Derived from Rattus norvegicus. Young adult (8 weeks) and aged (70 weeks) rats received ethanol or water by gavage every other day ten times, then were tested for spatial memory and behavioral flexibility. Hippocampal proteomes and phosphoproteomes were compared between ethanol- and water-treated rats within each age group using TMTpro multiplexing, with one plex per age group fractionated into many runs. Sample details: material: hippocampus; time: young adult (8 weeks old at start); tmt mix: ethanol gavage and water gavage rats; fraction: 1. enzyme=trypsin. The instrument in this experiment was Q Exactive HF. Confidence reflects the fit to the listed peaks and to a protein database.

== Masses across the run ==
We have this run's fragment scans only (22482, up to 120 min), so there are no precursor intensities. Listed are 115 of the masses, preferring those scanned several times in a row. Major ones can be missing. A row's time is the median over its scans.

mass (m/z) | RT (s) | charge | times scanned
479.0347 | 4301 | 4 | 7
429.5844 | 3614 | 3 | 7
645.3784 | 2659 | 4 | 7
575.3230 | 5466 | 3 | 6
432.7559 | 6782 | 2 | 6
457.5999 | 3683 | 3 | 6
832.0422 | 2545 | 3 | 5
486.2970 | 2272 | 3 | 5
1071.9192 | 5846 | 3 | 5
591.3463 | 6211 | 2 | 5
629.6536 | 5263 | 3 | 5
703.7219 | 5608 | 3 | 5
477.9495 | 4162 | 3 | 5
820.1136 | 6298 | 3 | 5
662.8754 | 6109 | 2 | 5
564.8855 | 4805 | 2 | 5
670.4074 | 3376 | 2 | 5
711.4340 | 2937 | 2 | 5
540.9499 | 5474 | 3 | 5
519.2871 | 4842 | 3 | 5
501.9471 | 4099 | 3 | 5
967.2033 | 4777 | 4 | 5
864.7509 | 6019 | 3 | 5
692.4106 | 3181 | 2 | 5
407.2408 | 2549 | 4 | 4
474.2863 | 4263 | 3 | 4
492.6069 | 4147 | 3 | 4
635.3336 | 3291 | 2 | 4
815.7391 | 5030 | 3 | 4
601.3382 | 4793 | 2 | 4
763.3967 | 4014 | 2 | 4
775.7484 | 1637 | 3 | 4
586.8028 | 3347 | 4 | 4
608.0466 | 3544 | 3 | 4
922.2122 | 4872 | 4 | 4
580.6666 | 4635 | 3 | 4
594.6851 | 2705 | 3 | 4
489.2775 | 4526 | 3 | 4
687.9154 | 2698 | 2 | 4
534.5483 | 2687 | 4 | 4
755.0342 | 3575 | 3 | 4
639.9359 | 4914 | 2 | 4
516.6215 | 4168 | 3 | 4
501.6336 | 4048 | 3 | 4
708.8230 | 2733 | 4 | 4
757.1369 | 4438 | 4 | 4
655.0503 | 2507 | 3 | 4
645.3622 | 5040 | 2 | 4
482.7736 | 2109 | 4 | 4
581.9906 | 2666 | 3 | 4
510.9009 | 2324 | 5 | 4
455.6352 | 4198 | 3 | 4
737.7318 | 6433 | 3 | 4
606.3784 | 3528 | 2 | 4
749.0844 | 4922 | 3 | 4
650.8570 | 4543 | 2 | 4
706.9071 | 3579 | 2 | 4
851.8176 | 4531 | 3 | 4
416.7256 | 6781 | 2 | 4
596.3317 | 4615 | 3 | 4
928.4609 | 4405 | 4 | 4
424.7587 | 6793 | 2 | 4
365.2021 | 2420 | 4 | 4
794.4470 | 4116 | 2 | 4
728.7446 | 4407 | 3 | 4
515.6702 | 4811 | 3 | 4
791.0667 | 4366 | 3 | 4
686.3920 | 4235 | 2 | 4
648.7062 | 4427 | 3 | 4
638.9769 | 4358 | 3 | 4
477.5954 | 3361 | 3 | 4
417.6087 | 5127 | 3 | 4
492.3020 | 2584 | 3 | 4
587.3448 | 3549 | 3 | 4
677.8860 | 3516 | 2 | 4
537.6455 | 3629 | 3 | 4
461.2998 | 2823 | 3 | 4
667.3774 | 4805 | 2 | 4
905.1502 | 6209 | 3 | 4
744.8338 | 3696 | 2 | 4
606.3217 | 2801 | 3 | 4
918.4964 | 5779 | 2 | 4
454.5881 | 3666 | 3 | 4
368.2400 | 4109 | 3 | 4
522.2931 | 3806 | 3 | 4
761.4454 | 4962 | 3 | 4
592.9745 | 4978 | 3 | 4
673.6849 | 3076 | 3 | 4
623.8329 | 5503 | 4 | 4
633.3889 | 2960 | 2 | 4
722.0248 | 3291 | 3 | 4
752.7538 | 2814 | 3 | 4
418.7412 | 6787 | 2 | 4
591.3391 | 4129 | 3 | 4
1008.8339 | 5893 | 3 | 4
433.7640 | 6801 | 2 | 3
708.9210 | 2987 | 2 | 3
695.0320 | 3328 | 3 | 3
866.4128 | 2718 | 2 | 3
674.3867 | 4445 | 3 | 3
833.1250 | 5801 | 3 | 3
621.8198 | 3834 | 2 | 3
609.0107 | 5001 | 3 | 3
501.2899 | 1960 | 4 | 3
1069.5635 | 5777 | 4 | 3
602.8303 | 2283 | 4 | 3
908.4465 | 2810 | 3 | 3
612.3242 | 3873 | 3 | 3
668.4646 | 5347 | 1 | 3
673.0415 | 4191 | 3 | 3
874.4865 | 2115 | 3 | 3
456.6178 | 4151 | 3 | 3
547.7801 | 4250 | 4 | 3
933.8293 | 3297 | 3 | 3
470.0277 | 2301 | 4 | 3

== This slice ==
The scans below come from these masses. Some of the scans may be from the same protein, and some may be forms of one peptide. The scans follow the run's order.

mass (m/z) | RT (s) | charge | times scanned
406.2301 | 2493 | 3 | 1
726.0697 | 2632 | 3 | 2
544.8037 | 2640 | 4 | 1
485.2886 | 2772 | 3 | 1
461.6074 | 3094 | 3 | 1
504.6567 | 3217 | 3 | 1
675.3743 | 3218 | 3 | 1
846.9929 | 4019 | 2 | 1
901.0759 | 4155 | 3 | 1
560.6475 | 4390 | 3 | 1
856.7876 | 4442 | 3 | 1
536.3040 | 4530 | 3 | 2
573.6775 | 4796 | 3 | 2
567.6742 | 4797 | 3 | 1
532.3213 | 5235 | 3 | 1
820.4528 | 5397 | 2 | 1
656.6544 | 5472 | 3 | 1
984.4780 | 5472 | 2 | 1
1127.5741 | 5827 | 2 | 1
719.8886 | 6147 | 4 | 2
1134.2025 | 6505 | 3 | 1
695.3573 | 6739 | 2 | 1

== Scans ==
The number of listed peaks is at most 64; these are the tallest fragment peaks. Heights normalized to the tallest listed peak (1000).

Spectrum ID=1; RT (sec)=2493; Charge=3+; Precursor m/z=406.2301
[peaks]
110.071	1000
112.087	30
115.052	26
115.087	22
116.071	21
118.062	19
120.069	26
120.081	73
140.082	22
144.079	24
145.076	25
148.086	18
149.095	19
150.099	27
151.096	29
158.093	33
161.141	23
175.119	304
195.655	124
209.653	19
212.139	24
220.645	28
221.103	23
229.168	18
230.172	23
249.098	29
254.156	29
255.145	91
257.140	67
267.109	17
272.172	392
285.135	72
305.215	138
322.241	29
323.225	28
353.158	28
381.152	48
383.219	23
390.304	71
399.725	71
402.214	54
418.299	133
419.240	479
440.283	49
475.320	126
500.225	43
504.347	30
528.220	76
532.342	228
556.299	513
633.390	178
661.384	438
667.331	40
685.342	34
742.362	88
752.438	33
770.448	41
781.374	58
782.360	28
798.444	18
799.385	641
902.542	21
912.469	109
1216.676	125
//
Candidate peptides:
* [TMTpro]-QVEHFPR, fairly confident, 85%
Source protein: TERF1 interacting nuclear factor 2 (Tinf2, A0ABK0LGH0)
Labelled peaks: [(110.071, "Imm-H"), (112.087, "Imm-R-NH3"), (120.081, "Imm-F"), (158.093, "y1-NH3"), (175.119, "y1"), (249.098, "internal EH-H2O"), (255.145, "y2-NH3"), (257.140, "internal HF-CO"), (267.109, "internal EH"), (272.172, "y2"), (285.135, "internal HF"), (305.215, "whole tag"), (399.725, "b4++"), (402.214, "y3-NH3"), (419.240, "y3"), (504.347, "a2"), (532.342, "b2"), (556.299, "y4"), (633.390, "a3"), (661.384, "b3"), (667.331, "y5-H2O"), (685.342, "y5"), (770.448, "a4"), (798.444, "b4"), (1216.676, "p")]

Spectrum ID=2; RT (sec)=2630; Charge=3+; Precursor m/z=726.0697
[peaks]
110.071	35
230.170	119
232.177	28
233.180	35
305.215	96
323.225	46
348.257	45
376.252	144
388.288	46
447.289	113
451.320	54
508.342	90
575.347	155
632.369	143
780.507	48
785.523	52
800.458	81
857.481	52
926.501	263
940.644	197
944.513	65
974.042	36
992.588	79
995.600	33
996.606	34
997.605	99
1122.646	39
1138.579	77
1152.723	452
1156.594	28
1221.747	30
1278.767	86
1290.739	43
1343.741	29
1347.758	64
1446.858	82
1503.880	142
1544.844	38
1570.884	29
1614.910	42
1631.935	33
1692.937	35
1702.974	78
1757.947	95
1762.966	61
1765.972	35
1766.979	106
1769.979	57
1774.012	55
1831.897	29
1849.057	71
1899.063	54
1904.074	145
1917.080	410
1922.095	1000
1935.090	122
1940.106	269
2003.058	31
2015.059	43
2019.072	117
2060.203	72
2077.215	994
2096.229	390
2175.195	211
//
Candidate peptides:
* [TMTpro]-AAQGPAGS[Phospho]PDK[TMTpro]GK[TMTpro], confident, 99%
Source protein: SRC kinase signaling inhibitor 1 (Srcin1, Q9QXY2)
Labelled peaks: [(305.215, "whole tag"), (348.257, "a1"), (376.252, "b1"), (447.289, "b2"), (451.320, "y1"), (508.342, "y2"), (575.347, "b3"), (632.369, "b4"), (800.458, "b6"), (857.481, "b7"), (926.501, "b8-H3PO4"), (940.644, "y3"), (1138.579, "b10-H3PO4"), (1152.723, "y5"), (1221.747, "y6-H3PO4"), (1278.767, "y7-H3PO4"), (1446.858, "y9-H3PO4"), (1503.880, "y10-H3PO4"), (1544.844, "y9"), (1570.884, "b11-H3PO4"), (1631.935, "y11-H3PO4"), (1702.974, "y12-H3PO4")]

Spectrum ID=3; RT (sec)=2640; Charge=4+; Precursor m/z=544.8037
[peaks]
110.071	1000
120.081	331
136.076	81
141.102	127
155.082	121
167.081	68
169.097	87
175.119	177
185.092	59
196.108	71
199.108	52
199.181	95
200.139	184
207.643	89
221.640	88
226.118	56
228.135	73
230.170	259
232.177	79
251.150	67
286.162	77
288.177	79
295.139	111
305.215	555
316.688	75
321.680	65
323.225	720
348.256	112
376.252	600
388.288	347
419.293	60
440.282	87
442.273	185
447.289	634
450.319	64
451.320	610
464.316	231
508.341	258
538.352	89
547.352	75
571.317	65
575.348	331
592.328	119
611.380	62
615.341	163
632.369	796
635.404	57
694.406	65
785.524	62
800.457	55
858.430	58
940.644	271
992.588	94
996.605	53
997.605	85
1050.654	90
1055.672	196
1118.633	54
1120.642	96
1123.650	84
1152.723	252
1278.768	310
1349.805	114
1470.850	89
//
Same neutral mass as scan 2, in a different charge state and at about the same time. Shared peaks include scan 2's b2, b3, b4, b6, y1, y2, y3 and y5.
Candidate peptides:
* [TMTpro]-AAQGPAGS[Phospho]PDK[TMTpro]GK[TMTpro], confident, 99%
Source protein: SRC kinase signaling inhibitor 1 (Srcin1, Q9QXY2)
Labelled peaks: [(141.102, "internal PA-CO"), (155.082, "internal GP"), (169.097, "internal PA"), (226.118, "internal GPA"), (305.215, "whole tag"), (348.256, "a1"), (376.252, "b1"), (419.293, "a2"), (447.289, "b2"), (451.320, "y1"), (508.341, "y2"), (547.352, "a3"), (575.348, "b3"), (611.380, "y6-H3PO4++"), (615.341, "b4-NH3"), (632.369, "b4"), (800.457, "b6"), (940.644, "y3"), (1055.672, "y4"), (1152.723, "y5"), (1278.768, "y7-H3PO4"), (1349.805, "y8-H3PO4")]

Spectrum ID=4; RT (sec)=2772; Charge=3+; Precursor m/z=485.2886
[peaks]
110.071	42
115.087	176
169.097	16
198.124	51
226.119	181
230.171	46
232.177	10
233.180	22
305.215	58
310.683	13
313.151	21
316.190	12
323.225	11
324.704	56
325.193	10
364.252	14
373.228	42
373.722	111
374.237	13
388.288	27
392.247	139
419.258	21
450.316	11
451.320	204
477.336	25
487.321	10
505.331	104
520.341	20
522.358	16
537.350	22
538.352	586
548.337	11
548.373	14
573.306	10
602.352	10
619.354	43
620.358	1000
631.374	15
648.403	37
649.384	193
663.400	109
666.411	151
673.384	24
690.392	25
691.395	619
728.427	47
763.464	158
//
Candidate peptides:
* [TMTpro]-SIDAPQSK[TMTpro], confident, 99%
Source protein: 2,4-dienoyl-CoA reductase [(3E)-enoyl-CoA-producing], mitochondrial (Decr1, Q64591)
Labelled peaks: [(169.097, "internal AP"), (198.124, "internal PQ-CO"), (226.119, "internal PQ"), (305.215, "whole tag"), (313.151, "internal PQS"), (324.704, "y3-H2O++"), (325.193, "y3-NH3++"), (364.252, "a1"), (373.228, "y4-H2O++"), (373.722, "y4-NH3++"), (392.247, "b1"), (451.320, "y1"), (477.336, "a2"), (487.321, "b2-H2O"), (505.331, "b2"), (520.341, "y2-H2O"), (538.352, "y2"), (602.352, "b3-H2O"), (620.358, "b3"), (648.403, "y3-H2O"), (649.384, "y3-NH3"), (663.400, "a4"), (666.411, "y3"), (673.384, "b4-H2O"), (691.395, "b4"), (763.464, "y4")]

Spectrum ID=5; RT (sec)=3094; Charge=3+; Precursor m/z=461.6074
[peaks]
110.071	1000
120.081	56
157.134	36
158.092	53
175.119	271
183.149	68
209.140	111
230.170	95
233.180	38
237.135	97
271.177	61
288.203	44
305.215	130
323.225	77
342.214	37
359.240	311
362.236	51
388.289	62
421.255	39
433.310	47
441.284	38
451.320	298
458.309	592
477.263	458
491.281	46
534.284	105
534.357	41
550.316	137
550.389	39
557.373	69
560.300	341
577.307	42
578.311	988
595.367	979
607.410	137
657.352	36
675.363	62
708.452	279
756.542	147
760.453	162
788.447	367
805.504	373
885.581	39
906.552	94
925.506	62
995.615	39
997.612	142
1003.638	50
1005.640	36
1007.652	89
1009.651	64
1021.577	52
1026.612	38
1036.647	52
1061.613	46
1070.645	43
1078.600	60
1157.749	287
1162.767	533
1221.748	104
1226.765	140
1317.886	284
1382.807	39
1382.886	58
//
Candidate peptides:
* [TMTpro]-GDTPLHVAIR, confident, 99%
Source protein: Kinase D-interacting substrate of 220 kDa (Kidins220, Q9EQG6)
Labelled peaks: [(110.071, "Imm-H"), (158.092, "y1-NH3"), (175.119, "y1"), (209.140, "internal HV-CO"), (237.135, "internal HV"), (271.177, "y2-NH3"), (288.203, "y2"), (305.215, "whole tag"), (342.214, "y3-NH3"), (359.240, "y3"), (362.236, "b1"), (421.255, "internal LHVA"), (441.284, "y4-NH3"), (458.309, "y4"), (477.263, "b2"), (550.316, "a3"), (560.300, "b3-H2O"), (578.311, "b3"), (595.367, "y5"), (657.352, "b4-H2O"), (675.363, "b4"), (708.452, "y6"), (760.453, "a5"), (788.447, "b5"), (805.504, "y7"), (906.552, "y8"), (925.506, "b6"), (1021.577, "y9"), (1382.807, "p")]

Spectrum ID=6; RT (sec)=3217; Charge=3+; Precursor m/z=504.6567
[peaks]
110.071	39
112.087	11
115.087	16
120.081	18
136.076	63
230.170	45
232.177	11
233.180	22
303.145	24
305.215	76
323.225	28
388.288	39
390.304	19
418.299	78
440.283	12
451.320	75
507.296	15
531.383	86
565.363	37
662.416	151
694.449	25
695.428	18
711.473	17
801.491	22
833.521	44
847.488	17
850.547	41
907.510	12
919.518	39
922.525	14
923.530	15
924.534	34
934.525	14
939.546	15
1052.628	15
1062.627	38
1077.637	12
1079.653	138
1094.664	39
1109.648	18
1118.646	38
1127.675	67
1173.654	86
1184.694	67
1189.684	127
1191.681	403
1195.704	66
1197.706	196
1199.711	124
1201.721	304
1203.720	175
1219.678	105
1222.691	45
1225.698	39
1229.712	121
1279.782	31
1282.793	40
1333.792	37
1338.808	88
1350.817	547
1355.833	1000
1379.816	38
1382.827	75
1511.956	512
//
Candidate peptides:
* [TMTpro]-LLYRPNK[TMTpro], fairly confident, 90%
Source protein: Kinase D-interacting substrate of 220 kDa (Kidins220, Q9EQG6)
Labelled peaks: [(112.087, "Imm-R-NH3"), (136.076, "Imm-Y"), (305.215, "whole tag"), (390.304, "a1"), (418.299, "b1"), (451.320, "y1"), (531.383, "b2"), (565.363, "y2"), (662.416, "y3"), (694.449, "b3"), (801.491, "y4-NH3"), (833.521, "b4-NH3"), (850.547, "b4"), (1077.637, "y6-NH3"), (1094.664, "y6"), (1511.956, "p")]

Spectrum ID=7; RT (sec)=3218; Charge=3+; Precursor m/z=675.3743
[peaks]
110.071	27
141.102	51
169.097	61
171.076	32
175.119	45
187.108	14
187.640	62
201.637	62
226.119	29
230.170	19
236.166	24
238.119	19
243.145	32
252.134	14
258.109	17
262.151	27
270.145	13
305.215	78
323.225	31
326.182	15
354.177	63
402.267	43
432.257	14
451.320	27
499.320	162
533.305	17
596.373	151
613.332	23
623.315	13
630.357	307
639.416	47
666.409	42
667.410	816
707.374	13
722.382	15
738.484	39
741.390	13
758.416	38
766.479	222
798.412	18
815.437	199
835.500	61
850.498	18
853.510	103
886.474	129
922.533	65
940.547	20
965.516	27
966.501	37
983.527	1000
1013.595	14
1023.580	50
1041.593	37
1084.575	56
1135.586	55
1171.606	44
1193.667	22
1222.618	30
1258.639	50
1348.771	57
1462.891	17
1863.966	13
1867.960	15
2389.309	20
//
Candidate peptides:
* [TMTpro]-PPPAVSSTPAGQPTAVSR, confident, 99%
Source protein: SRC kinase signaling inhibitor 1 (Srcin1, Q9QXY2)
Labelled peaks: [(141.102, "internal PA-CO"), (169.097, "internal PA"), (175.119, "y1"), (187.108, "internal VS"), (226.119, "internal QP"), (252.134, "internal TPA-H2O"), (262.151, "y2"), (270.145, "internal TPA"), (305.215, "whole tag"), (354.177, "internal PAGQ"), (402.267, "b1"), (432.257, "y4"), (499.320, "b2"), (533.305, "y5"), (596.373, "b3"), (613.332, "y6-NH3"), (630.357, "y6"), (639.416, "a4"), (667.410, "b4"), (738.484, "a5"), (741.390, "y7-NH3"), (758.416, "y7"), (766.479, "b5"), (798.412, "y8-NH3"), (815.437, "y8"), (835.500, "b6-H2O"), (853.510, "b6"), (886.474, "y9"), (922.533, "b7-H2O"), (940.547, "b7"), (965.516, "y10-H2O"), (966.501, "y10-NH3"), (983.527, "y10"), (1013.595, "a8"), (1023.580, "b8-H2O"), (1041.593, "b8"), (1084.575, "y11"), (1171.606, "y12"), (1258.639, "y13")]

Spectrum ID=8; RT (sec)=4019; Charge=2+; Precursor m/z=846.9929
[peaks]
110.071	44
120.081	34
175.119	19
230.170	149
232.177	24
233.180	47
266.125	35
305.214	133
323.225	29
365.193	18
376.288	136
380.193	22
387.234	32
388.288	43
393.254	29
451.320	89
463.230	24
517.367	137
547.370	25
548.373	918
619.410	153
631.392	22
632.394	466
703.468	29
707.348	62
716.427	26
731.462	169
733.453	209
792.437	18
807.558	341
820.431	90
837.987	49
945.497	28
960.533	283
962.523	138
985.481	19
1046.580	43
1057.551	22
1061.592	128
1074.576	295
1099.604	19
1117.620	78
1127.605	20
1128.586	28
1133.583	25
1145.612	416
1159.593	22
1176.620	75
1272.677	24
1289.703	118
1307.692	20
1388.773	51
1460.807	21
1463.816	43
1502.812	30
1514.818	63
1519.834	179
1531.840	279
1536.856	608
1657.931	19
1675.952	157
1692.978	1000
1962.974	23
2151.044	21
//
Candidate peptides:
* [TMTpro]-VLDVNDNAPK[TMTpro], confident, 99%
Source protein: Cadherin 11 (Cdh11, F1MAH6)
Labelled peaks: [(305.214, "whole tag"), (376.288, "a1"), (451.320, "y1"), (517.367, "b2"), (548.373, "y2"), (619.410, "y3"), (632.394, "b3"), (703.468, "a4"), (716.427, "y4-NH3"), (731.462, "b4"), (733.453, "y4"), (837.987, "p-H2O++"), (945.497, "y6-NH3"), (960.533, "b6"), (962.523, "y6"), (1046.580, "a7"), (1057.551, "b7-NH3"), (1061.592, "y7"), (1074.576, "b7"), (1117.620, "a8"), (1127.605, "b8-H2O"), (1128.586, "b8-NH3"), (1145.612, "b8"), (1159.593, "y8-NH3"), (1176.620, "y8"), (1272.677, "y9-NH3"), (1289.703, "y9"), (1692.978, "p")]

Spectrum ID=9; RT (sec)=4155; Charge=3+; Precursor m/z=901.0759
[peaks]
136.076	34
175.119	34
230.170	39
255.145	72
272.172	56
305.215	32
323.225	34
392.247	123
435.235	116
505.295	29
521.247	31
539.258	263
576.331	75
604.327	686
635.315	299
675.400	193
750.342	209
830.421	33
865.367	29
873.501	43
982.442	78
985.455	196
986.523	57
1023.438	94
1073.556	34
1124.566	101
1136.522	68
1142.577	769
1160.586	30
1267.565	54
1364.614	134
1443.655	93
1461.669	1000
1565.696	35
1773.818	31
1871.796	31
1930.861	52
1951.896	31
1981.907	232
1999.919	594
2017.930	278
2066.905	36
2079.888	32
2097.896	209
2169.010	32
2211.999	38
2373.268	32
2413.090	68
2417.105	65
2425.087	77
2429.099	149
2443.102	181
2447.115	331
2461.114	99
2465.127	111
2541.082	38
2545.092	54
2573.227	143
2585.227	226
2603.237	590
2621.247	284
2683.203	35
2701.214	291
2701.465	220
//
Candidate peptides:
* [TMTpro]-SPDPERSS[Phospho]PPMLSADDAEYPR, confident, 98%
Source protein: a variant or close relative of SRC kinase signaling inhibitor 1 (Srcin1, Q9QXY2)
Labelled peaks: [(136.076, "Imm-Y"), (175.119, "y1"), (255.145, "y2-NH3"), (272.172, "y2"), (305.215, "whole tag"), (392.247, "b1"), (435.235, "y3"), (576.331, "a3"), (604.327, "b3"), (635.315, "y5"), (750.342, "y6"), (830.421, "b5"), (865.367, "y7"), (986.523, "b6"), (1023.438, "y9"), (1073.556, "b7"), (1136.522, "y10"), (1142.577, "b8-H3PO4"), (1267.565, "y11"), (1364.614, "y12"), (1443.655, "y13-H2O"), (1461.669, "y13"), (1565.696, "b11"), (1773.818, "y16-H3PO4"), (1871.796, "y16"), (1951.896, "b15"), (1999.919, "y18-H3PO4"), (2066.905, "b16"), (2079.888, "y18-H2O"), (2097.896, "y18"), (2169.010, "b18-H3PO4"), (2211.999, "y20-H3PO4"), (2701.214, "p")]

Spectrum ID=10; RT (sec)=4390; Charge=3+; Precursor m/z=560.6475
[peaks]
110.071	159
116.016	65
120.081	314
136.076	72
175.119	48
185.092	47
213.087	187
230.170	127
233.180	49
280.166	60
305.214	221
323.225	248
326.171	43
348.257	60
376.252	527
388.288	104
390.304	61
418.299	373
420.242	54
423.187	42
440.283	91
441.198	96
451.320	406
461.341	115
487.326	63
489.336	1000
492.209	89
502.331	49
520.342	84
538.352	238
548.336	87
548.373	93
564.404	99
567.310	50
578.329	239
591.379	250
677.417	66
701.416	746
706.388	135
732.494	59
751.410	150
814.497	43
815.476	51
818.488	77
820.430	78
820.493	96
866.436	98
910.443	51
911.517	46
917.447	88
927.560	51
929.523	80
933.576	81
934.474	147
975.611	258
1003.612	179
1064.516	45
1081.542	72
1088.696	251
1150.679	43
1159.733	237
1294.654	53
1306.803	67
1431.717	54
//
Candidate peptides:
* [TMTpro]-AIPDLDC[Carbamidomethyl]AS[Dehydrated]K[TMTpro], fairly confident, 85%
Source protein: SRC kinase signaling inhibitor 1 (Srcin1, Q9QXY2)
Labelled peaks: [(305.214, "whole tag"), (326.171, "internal IPD"), (348.257, "a1"), (376.252, "b1"), (441.198, "internal PDLD"), (451.320, "y1"), (461.341, "a2"), (489.336, "b2"), (502.331, "y2-H2O"), (520.342, "y2"), (591.379, "y3"), (701.416, "b4"), (751.410, "y4"), (814.497, "b5"), (866.436, "y5"), (911.517, "b6-H2O"), (929.523, "b6")]

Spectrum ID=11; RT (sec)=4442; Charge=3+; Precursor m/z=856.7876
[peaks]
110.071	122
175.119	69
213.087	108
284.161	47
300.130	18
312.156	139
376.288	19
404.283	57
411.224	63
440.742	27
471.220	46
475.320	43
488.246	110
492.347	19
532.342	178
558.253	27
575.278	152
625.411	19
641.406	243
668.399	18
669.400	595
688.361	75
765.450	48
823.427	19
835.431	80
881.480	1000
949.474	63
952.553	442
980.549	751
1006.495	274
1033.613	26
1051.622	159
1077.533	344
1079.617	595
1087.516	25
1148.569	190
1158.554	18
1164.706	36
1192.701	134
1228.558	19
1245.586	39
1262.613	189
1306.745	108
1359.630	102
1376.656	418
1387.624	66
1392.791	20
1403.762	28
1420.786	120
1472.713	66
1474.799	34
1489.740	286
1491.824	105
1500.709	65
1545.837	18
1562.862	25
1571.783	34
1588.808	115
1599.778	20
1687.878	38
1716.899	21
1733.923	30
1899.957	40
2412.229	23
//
Candidate peptides:
* [TMTpro]-VAGHPDVVINNAAGNFISPSER, confident, 99%
Source protein: 2,4-dienoyl-CoA reductase [(3E)-enoyl-CoA-producing], mitochondrial (Decr1, Q64591)
Labelled peaks: [(110.071, "Imm-H"), (175.119, "y1"), (213.087, "internal PD"), (300.130, "internal NNA"), (312.156, "internal PDV"), (376.288, "a1"), (404.283, "b1"), (411.224, "internal PDVV"), (471.220, "y4-NH3"), (475.320, "b2"), (488.246, "y4"), (532.342, "b3"), (558.253, "y5-NH3"), (575.278, "y5"), (641.406, "a4"), (669.400, "b4"), (688.361, "y6"), (835.431, "y7"), (881.480, "b6"), (949.474, "y8"), (952.553, "a7"), (980.549, "b7"), (1006.495, "y9"), (1051.622, "a8"), (1077.533, "y10"), (1079.617, "b8"), (1148.569, "y11"), (1164.706, "a9"), (1192.701, "b9"), (1245.586, "y12-NH3"), (1262.613, "y12"), (1306.745, "b10"), (1359.630, "y13-NH3"), (1376.656, "y13"), (1392.791, "a11"), (1403.762, "b11-NH3"), (1420.786, "b11"), (1472.713, "y14-NH3"), (1474.799, "b12-NH3"), (1489.740, "y14"), (1491.824, "b12"), (1545.837, "b13-NH3"), (1562.862, "b13"), (1571.783, "y15-NH3"), (1588.808, "y15"), (1687.878, "y16"), (1716.899, "b15-NH3"), (1733.923, "b15"), (1899.957, "y18")]

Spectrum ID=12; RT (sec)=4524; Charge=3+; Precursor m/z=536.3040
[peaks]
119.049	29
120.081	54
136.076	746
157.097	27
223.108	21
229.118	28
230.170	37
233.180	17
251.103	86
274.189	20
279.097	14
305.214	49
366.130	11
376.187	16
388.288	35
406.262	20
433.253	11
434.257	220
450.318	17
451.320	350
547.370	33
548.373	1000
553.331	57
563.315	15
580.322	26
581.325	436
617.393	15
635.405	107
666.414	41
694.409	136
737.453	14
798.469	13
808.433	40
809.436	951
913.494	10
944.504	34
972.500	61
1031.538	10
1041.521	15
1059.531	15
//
Candidate peptides:
* [TMTpro]-EFIDYSPK[TMTpro], confident, 99%
Source protein: NADH dehydrogenase [ubiquinone] 1 beta subcomplex subunit 5, mitochondrial (Ndufb5, D4A565)
Labelled peaks: [(120.081, "Imm-F"), (136.076, "Imm-Y"), (223.108, "internal YS-CO"), (229.118, "internal ID"), (251.103, "internal YS"), (279.097, "internal DY"), (305.214, "whole tag"), (366.130, "internal DYS"), (376.187, "internal FID"), (406.262, "a1"), (434.257, "b1"), (451.320, "y1"), (548.373, "y2"), (553.331, "a2"), (563.315, "b2-H2O"), (581.325, "b2"), (617.393, "y3-H2O"), (635.405, "y3"), (666.414, "a3"), (694.409, "b3"), (798.469, "y4"), (809.436, "b4"), (913.494, "y5"), (944.504, "a5"), (972.500, "b5"), (1031.538, "a6"), (1041.521, "b6-H2O"), (1059.531, "b6")]

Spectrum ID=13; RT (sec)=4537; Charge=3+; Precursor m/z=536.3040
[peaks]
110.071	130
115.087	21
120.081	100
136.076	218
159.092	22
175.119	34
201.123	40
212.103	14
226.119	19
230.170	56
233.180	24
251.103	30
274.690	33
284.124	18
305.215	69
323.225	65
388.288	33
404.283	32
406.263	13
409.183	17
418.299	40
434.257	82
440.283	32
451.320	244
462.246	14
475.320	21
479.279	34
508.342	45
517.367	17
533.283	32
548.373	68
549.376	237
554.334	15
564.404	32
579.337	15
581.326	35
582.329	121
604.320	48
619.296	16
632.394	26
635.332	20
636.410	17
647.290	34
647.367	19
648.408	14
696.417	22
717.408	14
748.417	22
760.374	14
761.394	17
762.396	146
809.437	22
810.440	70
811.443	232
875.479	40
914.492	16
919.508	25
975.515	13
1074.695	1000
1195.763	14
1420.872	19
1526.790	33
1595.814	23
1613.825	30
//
Same precursor as scan 12 and at about the same time. The peaks in common include that scan's b1, b2, b4, y1 and y2.
Candidate peptides:
* [TMTpro]-EFIDYSPK[TMTpro], fairly confident, 95%
Source protein: NADH dehydrogenase [ubiquinone] 1 beta subcomplex subunit 5, mitochondrial (Ndufb5, D4A565)
Labelled peaks: [(120.081, "Imm-F"), (136.076, "Imm-Y"), (274.690, "y2++"), (305.215, "whole tag"), (406.263, "a1"), (434.257, "b1"), (451.320, "y1"), (548.373, "y2"), (581.326, "b2"), (809.437, "b4")]

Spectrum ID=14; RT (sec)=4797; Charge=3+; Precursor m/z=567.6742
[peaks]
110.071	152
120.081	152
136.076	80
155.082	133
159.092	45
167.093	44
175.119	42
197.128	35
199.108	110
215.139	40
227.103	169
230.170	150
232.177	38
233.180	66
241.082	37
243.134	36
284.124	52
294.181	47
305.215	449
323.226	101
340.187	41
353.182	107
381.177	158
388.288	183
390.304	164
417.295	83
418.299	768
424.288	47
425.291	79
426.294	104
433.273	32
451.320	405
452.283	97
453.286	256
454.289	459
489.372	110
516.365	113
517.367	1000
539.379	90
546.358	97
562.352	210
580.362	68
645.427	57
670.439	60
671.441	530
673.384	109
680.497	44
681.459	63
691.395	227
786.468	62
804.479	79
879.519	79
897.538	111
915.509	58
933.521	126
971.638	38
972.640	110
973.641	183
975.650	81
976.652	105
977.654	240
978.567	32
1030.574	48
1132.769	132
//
Candidate peptides:
* [TMTpro]-LVPGPELE[Dehydrated]EK[TMTpro], leaning, 75%
* [TMTpro]-LVPGPELEE[Dehydrated]K[TMTpro], doubtful, 15%
These differ only in where the modification sits.
Source protein: SRC kinase signaling inhibitor 1 (Srcin1, Q9QXY2)
Labelled peaks (best match): [(155.082, "internal PG"), (197.128, "internal VP"), (199.108, "internal PE-CO"), (215.139, "internal EL-CO"), (227.103, "internal PE"), (241.082, "internal E[Dehydrated]E"), (243.134, "internal EL"), (284.124, "internal GPE"), (305.215, "whole tag"), (340.187, "internal PEL"), (381.177, "internal PGPE"), (390.304, "a1"), (418.299, "b1"), (451.320, "y1"), (489.372, "a2"), (517.367, "b2"), (562.352, "y2-H2O"), (580.362, "y2"), (671.441, "b4"), (673.384, "y3-H2O"), (691.395, "y3"), (786.468, "y4-H2O"), (804.479, "y4"), (879.519, "b6-H2O"), (897.538, "b6"), (915.509, "y5-H2O"), (933.521, "y5"), (1030.574, "y6")]

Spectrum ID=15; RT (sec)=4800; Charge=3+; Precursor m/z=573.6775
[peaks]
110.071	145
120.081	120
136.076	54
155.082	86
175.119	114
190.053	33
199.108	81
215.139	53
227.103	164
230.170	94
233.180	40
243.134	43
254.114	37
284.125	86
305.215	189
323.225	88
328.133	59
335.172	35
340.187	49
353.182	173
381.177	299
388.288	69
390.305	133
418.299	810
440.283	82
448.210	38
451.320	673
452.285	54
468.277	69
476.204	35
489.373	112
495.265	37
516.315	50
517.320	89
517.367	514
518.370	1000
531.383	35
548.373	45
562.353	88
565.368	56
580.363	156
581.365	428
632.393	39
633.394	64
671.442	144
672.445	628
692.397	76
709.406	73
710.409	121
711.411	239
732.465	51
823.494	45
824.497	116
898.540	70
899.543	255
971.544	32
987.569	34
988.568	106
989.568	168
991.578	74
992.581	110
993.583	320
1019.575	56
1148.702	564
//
Candidate peptides:
* [TMTpro]-LVPGPELEEK[TMTpro], confident, 99%
Source protein: SRC kinase signaling inhibitor 1 (Srcin1, Q9QXY2)
Labelled peaks: [(284.125, "internal GPE"), (305.215, "whole tag"), (340.187, "internal PEL"), (381.177, "internal PGPE"), (390.305, "a1"), (418.299, "b1"), (451.320, "y1"), (489.373, "a2"), (517.367, "b2"), (562.353, "y2-H2O"), (580.363, "y2"), (671.442, "b4"), (709.406, "y3")]

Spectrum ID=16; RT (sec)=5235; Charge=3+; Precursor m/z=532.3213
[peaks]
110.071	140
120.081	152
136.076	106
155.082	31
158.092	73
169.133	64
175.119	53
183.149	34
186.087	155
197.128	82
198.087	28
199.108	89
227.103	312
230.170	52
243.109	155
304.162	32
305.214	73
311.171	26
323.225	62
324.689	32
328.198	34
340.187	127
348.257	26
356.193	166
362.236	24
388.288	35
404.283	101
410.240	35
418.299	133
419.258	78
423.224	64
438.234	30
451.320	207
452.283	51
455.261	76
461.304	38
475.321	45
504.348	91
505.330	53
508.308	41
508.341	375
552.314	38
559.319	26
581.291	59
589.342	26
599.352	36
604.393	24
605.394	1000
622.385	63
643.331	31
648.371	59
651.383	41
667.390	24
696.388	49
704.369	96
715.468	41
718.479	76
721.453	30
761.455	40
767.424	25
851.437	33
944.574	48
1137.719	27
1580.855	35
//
Candidate peptides:
* NAGLVPVPELPGK[TMTpro], confident, 99%
Source protein: RCG34411, isoform CRA_a (Snx11, A6HIG1)
Labelled peaks: [(155.082, "internal PG"), (158.092, "a2"), (169.133, "internal VP-CO"), (186.087, "b2"), (197.128, "internal VP"), (199.108, "internal PE-CO"), (227.103, "internal PE"), (243.109, "b3"), (305.214, "whole tag"), (328.198, "a4"), (340.187, "internal PEL"), (356.193, "b4"), (423.224, "internal PVPE"), (438.234, "b5-NH3"), (451.320, "y1"), (455.261, "b5"), (508.341, "y2"), (552.314, "b6"), (605.394, "y3"), (651.383, "b7"), (718.479, "y4"), (944.574, "y6")]

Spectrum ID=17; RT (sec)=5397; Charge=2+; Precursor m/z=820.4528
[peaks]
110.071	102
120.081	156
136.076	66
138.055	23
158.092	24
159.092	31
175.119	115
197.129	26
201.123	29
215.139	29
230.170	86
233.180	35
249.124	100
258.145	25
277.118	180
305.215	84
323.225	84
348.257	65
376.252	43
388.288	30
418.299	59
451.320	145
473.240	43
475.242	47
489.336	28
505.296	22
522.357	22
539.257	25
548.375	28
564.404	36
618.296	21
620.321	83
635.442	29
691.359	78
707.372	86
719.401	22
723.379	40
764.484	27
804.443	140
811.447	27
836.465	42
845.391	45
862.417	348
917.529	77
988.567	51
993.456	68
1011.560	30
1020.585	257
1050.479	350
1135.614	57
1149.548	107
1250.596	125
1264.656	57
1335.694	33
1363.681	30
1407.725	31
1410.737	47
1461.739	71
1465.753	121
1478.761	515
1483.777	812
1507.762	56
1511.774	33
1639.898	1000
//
Candidate peptides:
* [TMTpro]-AEDAIIALSNYR, confident, 99%
Source protein: Phosphatidylinositol-3,5-bisphosphate 3-phosphatase MTMR3 (Mtmr3, Q5PQT2)
Labelled peaks: [(136.076, "Imm-Y"), (158.092, "y1-NH3"), (175.119, "y1"), (305.215, "whole tag"), (348.257, "a1"), (376.252, "b1"), (505.296, "b2"), (539.257, "y4"), (620.321, "b3"), (691.359, "b4"), (723.379, "y6"), (804.443, "b5"), (811.447, "p-H2O++"), (836.465, "y7"), (917.529, "b6"), (988.567, "b7"), (1020.585, "y9"), (1135.614, "y10"), (1264.656, "y11"), (1639.898, "p")]

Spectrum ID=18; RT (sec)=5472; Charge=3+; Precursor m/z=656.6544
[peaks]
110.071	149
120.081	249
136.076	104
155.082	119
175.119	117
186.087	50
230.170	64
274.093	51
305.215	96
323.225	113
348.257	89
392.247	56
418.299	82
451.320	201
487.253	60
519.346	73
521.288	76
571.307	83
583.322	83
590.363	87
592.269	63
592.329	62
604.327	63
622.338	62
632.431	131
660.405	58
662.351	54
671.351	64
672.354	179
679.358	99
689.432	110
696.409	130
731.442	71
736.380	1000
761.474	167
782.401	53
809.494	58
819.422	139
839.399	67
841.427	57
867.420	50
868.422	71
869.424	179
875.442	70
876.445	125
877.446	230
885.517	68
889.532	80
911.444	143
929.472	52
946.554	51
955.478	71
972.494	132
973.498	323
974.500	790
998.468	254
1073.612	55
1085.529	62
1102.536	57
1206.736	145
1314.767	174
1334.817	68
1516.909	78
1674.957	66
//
Candidate peptides:
* [TMTpro]-SETGGMEPGFTFTFR, confident, 99%
Source protein: DnaJ heat shock protein family (Hsp40) member B2 (Dnajb2, A0A8I6A3U5)
Labelled peaks: [(120.081, "Imm-F"), (175.119, "y1"), (305.215, "whole tag"), (392.247, "b1"), (521.288, "b2"), (604.327, "b3-H2O"), (622.338, "b3"), (671.351, "y5"), (679.358, "b4"), (736.380, "b5"), (867.420, "b6"), (875.442, "y7"), (972.494, "y8")]

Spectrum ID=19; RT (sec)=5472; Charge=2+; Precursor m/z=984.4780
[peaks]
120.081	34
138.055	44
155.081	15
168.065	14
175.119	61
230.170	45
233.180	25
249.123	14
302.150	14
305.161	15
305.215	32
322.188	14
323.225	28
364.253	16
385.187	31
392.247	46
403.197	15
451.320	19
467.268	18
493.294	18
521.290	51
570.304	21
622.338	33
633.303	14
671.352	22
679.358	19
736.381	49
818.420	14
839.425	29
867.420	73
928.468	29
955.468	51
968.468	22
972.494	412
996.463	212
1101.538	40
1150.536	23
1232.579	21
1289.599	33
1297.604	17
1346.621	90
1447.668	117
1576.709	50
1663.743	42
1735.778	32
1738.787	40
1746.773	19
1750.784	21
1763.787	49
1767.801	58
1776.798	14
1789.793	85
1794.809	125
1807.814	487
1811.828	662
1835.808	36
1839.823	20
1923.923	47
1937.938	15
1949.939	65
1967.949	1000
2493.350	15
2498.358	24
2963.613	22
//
Same neutral mass as scan 18, at another charge and at about the same time. The peaks in common include that scan's b2, b3, b4, b5, b6, y1, y5 and y8.
Candidate peptides:
* [TMTpro]-SETGGMEPGFTFTFR, confident, 99%
Source protein: DnaJ heat shock protein family (Hsp40) member B2 (Dnajb2, A0A8I6A3U5)
Labelled peaks: [(120.081, "Imm-F"), (175.119, "y1"), (302.150, "internal PGF"), (305.161, "y2-NH3"), (305.215, "whole tag"), (322.188, "y2"), (364.253, "a1"), (392.247, "b1"), (403.197, "internal PGFT"), (493.294, "a2"), (521.290, "b2"), (570.304, "y4"), (622.338, "b3"), (671.352, "y5"), (679.358, "b4"), (736.381, "b5"), (818.420, "y6"), (839.425, "a6"), (867.420, "b6"), (955.468, "y8-NH3"), (968.468, "a7"), (972.494, "y8"), (996.463, "b7"), (1101.538, "y9"), (1150.536, "b9"), (1232.579, "y10"), (1289.599, "y11"), (1297.604, "b10"), (1346.621, "y12"), (1447.668, "y13"), (1576.709, "y14"), (1967.949, "p")]

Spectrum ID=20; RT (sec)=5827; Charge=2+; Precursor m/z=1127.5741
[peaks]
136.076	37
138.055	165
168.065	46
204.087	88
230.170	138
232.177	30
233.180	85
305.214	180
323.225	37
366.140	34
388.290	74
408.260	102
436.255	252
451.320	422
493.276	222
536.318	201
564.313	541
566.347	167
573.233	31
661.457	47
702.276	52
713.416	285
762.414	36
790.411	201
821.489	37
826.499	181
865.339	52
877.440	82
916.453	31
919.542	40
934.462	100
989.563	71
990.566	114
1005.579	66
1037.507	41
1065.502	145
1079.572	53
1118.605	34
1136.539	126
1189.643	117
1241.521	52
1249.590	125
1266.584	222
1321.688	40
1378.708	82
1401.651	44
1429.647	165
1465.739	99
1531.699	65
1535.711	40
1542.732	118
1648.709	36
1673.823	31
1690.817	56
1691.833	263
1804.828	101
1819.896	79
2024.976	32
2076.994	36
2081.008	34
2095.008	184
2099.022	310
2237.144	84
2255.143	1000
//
Candidate peptides:
* [TMTpro]-MGAPESGMAEYLFDK[TMTpro], confident, 99%
Source protein: Ferritin heavy chain (Fth1, P19132)
Labelled peaks: [(136.076, "Imm-Y"), (305.214, "whole tag"), (408.260, "a1"), (436.255, "b1"), (451.320, "y1"), (493.276, "b2"), (536.318, "a3"), (564.313, "b3"), (566.347, "y2"), (573.233, "internal PESGMA"), (713.416, "y3"), (762.414, "a5"), (790.411, "b5"), (826.499, "y4"), (877.440, "b6"), (916.453, "b7-H2O"), (934.462, "b7"), (989.563, "y5"), (1037.507, "a8"), (1065.502, "b8"), (1118.605, "y6"), (1136.539, "b9"), (1189.643, "y7"), (1690.817, "y12")]

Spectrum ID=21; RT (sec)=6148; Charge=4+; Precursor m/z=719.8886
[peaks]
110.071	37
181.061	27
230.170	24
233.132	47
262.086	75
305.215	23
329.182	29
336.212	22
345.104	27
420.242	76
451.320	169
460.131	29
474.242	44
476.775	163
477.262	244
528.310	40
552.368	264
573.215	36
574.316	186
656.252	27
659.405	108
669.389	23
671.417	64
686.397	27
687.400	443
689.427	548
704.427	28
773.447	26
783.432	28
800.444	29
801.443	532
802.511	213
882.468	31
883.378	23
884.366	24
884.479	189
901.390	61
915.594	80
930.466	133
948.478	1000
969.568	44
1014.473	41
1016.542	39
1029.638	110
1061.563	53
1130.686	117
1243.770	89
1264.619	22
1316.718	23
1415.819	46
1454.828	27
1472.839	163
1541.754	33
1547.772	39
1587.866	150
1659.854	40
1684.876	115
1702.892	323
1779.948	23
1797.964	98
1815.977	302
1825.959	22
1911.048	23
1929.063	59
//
Candidate peptides:
* [TMTpro]-DGPLNM[Oxidation]ILDDGGDLTNLIHTK[TMTpro], confident, 99%
Source protein: Adenosylhomocysteinase (Ahcy, P10760)
Labelled peaks: [(110.071, "Imm-H"), (262.086, "internal NM[Oxidation]"), (305.215, "whole tag"), (329.182, "internal LTN"), (336.212, "y3-H2O++"), (345.104, "internal DDGG"), (420.242, "b1"), (451.320, "y1"), (477.262, "b2"), (552.368, "y2"), (574.316, "b3"), (659.405, "a4"), (669.389, "b4-H2O"), (671.417, "y3-H2O"), (687.400, "b4"), (689.427, "y3"), (773.447, "a5"), (783.432, "b5-H2O"), (801.443, "b5"), (802.511, "y4"), (884.479, "b6-CH4SO"), (915.594, "y5"), (930.466, "b6-H2O"), (948.478, "b6"), (1029.638, "y6"), (1061.563, "b7"), (1130.686, "y7"), (1243.770, "y8"), (1415.819, "y10"), (1454.828, "y11-H2O"), (1472.839, "y11"), (1587.866, "y12"), (1684.876, "y13-H2O"), (1702.892, "y13"), (1797.964, "y14-H2O"), (1815.977, "y14"), (1911.048, "y15-H2O"), (1929.063, "y15")]

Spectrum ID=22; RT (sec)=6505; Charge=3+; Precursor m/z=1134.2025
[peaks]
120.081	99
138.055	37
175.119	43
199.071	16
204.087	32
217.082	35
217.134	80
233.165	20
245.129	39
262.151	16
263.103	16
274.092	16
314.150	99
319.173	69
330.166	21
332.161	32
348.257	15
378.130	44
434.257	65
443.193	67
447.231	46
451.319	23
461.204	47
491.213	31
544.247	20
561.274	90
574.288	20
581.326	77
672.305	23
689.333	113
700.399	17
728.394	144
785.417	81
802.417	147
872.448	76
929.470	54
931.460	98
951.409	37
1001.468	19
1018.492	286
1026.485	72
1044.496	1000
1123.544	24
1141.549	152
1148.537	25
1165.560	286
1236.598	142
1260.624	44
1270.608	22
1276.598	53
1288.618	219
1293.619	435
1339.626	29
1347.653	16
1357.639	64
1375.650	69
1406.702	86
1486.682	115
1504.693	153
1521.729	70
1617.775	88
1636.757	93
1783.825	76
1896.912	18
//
Candidate peptides:
* [TMTpro]-EFFGSGDPFSELFDDLGAFSELQNQGSR, confident, 99%
Source protein: DnaJ heat shock protein family (Hsp40) member B2 (Dnajb2, A0A8I6A3U5)
Labelled peaks: [(120.081, "Imm-F"), (175.119, "y1"), (199.071, "internal SE-H2O"), (217.082, "internal SE"), (217.134, "internal PF-CO"), (245.129, "internal PF"), (262.151, "y2"), (263.103, "internal FD"), (314.150, "internal PFS-H2O"), (319.173, "y3"), (330.166, "internal SEL"), (332.161, "internal PFS"), (378.130, "internal FDD"), (434.257, "b1"), (447.231, "y4"), (461.204, "internal PFSE"), (491.213, "internal LFDD"), (544.247, "y5-NH3"), (561.274, "y5"), (574.288, "internal PFSEL"), (581.326, "b2"), (672.305, "y6-NH3"), (689.333, "y6"), (700.399, "a3"), (728.394, "b3"), (785.417, "b4"), (802.417, "y7"), (872.448, "b5"), (929.470, "b6"), (931.460, "y8"), (1001.468, "y9-NH3"), (1018.492, "y9"), (1026.485, "b7-H2O"), (1044.496, "b7"), (1123.544, "b8-H2O"), (1141.549, "b8"), (1148.537, "y10-NH3"), (1165.560, "y10"), (1236.598, "y11"), (1260.624, "a9"), (1270.608, "b9-H2O"), (1276.598, "y12-NH3"), (1288.618, "b9"), (1293.619, "y12"), (1347.653, "a10"), (1357.639, "b10-H2O"), (1375.650, "b10"), (1406.702, "y13"), (1486.682, "b11-H2O"), (1504.693, "b11"), (1521.729, "y14"), (1617.775, "b12"), (1636.757, "y15"), (1783.825, "y16"), (1896.912, "y17")]

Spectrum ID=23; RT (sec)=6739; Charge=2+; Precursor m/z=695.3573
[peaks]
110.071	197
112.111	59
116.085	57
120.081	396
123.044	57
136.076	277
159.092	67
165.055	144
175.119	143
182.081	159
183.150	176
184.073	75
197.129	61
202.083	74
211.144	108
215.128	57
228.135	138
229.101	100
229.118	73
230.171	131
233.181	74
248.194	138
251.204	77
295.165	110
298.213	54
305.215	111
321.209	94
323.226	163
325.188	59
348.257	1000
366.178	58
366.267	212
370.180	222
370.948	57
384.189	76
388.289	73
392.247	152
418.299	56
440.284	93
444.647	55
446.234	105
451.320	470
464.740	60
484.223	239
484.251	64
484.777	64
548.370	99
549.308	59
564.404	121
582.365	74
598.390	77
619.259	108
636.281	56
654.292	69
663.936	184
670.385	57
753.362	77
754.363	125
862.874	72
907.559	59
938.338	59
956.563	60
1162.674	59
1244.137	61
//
Candidate peptides: no reliable match

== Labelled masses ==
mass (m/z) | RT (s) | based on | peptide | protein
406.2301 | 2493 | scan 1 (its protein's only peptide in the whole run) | [TMTpro]-QVEHFPR | Tinf2 (rests on one peptide)
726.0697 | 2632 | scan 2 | [TMTpro]-AAQGPAGS[Phospho]PDK[TMTpro]GK[TMTpro] | Srcin1
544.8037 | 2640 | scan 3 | [TMTpro]-AAQGPAGS[Phospho]PDK[TMTpro]GK[TMTpro] | Srcin1
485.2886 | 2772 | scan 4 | [TMTpro]-SIDAPQSK[TMTpro] | Decr1
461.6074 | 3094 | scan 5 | [TMTpro]-GDTPLHVAIR | Kidins220
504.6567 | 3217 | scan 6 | [TMTpro]-LLYRPNK[TMTpro] | Kidins220
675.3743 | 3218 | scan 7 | [TMTpro]-PPPAVSSTPAGQPTAVSR | Srcin1
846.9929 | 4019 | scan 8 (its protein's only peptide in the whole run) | [TMTpro]-VLDVNDNAPK[TMTpro] | Cdh11 (rests on one peptide)
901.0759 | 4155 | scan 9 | [TMTpro]-SPDPERSS[Phospho]PPMLSADDAEYPR | a variant or close relative of Srcin1
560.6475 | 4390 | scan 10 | [TMTpro]-AIPDLDC[Carbamidomethyl]AS[Dehydrated]K[TMTpro] | Srcin1
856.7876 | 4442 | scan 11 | [TMTpro]-VAGHPDVVINNAAGNFISPSER | Decr1
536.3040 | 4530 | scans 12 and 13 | [TMTpro]-EFIDYSPK[TMTpro] | Ndufb5
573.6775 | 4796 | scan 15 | [TMTpro]-LVPGPELEEK[TMTpro] | Srcin1
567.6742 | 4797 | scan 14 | [TMTpro]-LVPGPELE[Dehydrated]EK[TMTpro] (site uncertain) | Srcin1
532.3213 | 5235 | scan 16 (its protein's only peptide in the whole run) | NAGLVPVPELPGK[TMTpro] | Snx11 (rests on one peptide)
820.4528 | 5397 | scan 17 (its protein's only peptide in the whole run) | [TMTpro]-AEDAIIALSNYR | Mtmr3 (rests on one peptide)
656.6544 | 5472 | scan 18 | [TMTpro]-SETGGMEPGFTFTFR | Dnajb2
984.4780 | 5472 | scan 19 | [TMTpro]-SETGGMEPGFTFTFR | Dnajb2
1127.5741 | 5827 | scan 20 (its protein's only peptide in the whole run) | [TMTpro]-MGAPESGMAEYLFDK[TMTpro] | Fth1 (rests on one peptide)
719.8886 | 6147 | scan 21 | [TMTpro]-DGPLNM[Oxidation]ILDDGGDLTNLIHTK[TMTpro] | Ahcy
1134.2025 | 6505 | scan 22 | [TMTpro]-EFFGSGDPFSELFDDLGAFSELQNQGSR | Dnajb2
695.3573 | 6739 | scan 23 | unknown | -

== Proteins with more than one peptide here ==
- Scans 2, 3, 7, 9, 10, 14 and 15: 5 peptides of SRC kinase signaling inhibitor 1 (Srcin1, Q9QXY2) or of its close relatives.
- Scans 4 and 11: 2 peptides of 2,4-dienoyl-CoA reductase [(3E)-enoyl-CoA-producing], mitochondrial (Decr1, Q64591). These scans cover residues 35-42 and 134-155 of its 335 residues.
- Scans 5 and 6: 2 peptides of Kinase D-interacting substrate of 220 kDa (Kidins220, Q9EQG6). These scans cover residues 368-377 and 396-402 of its 1762 residues.
- Scans 18, 19 and 22: 2 peptides of DnaJ heat shock protein family (Hsp40) member B2 (Dnajb2, A0A8I6A3U5). These scans cover residues 83-97 and 105-132 of its 324 residues.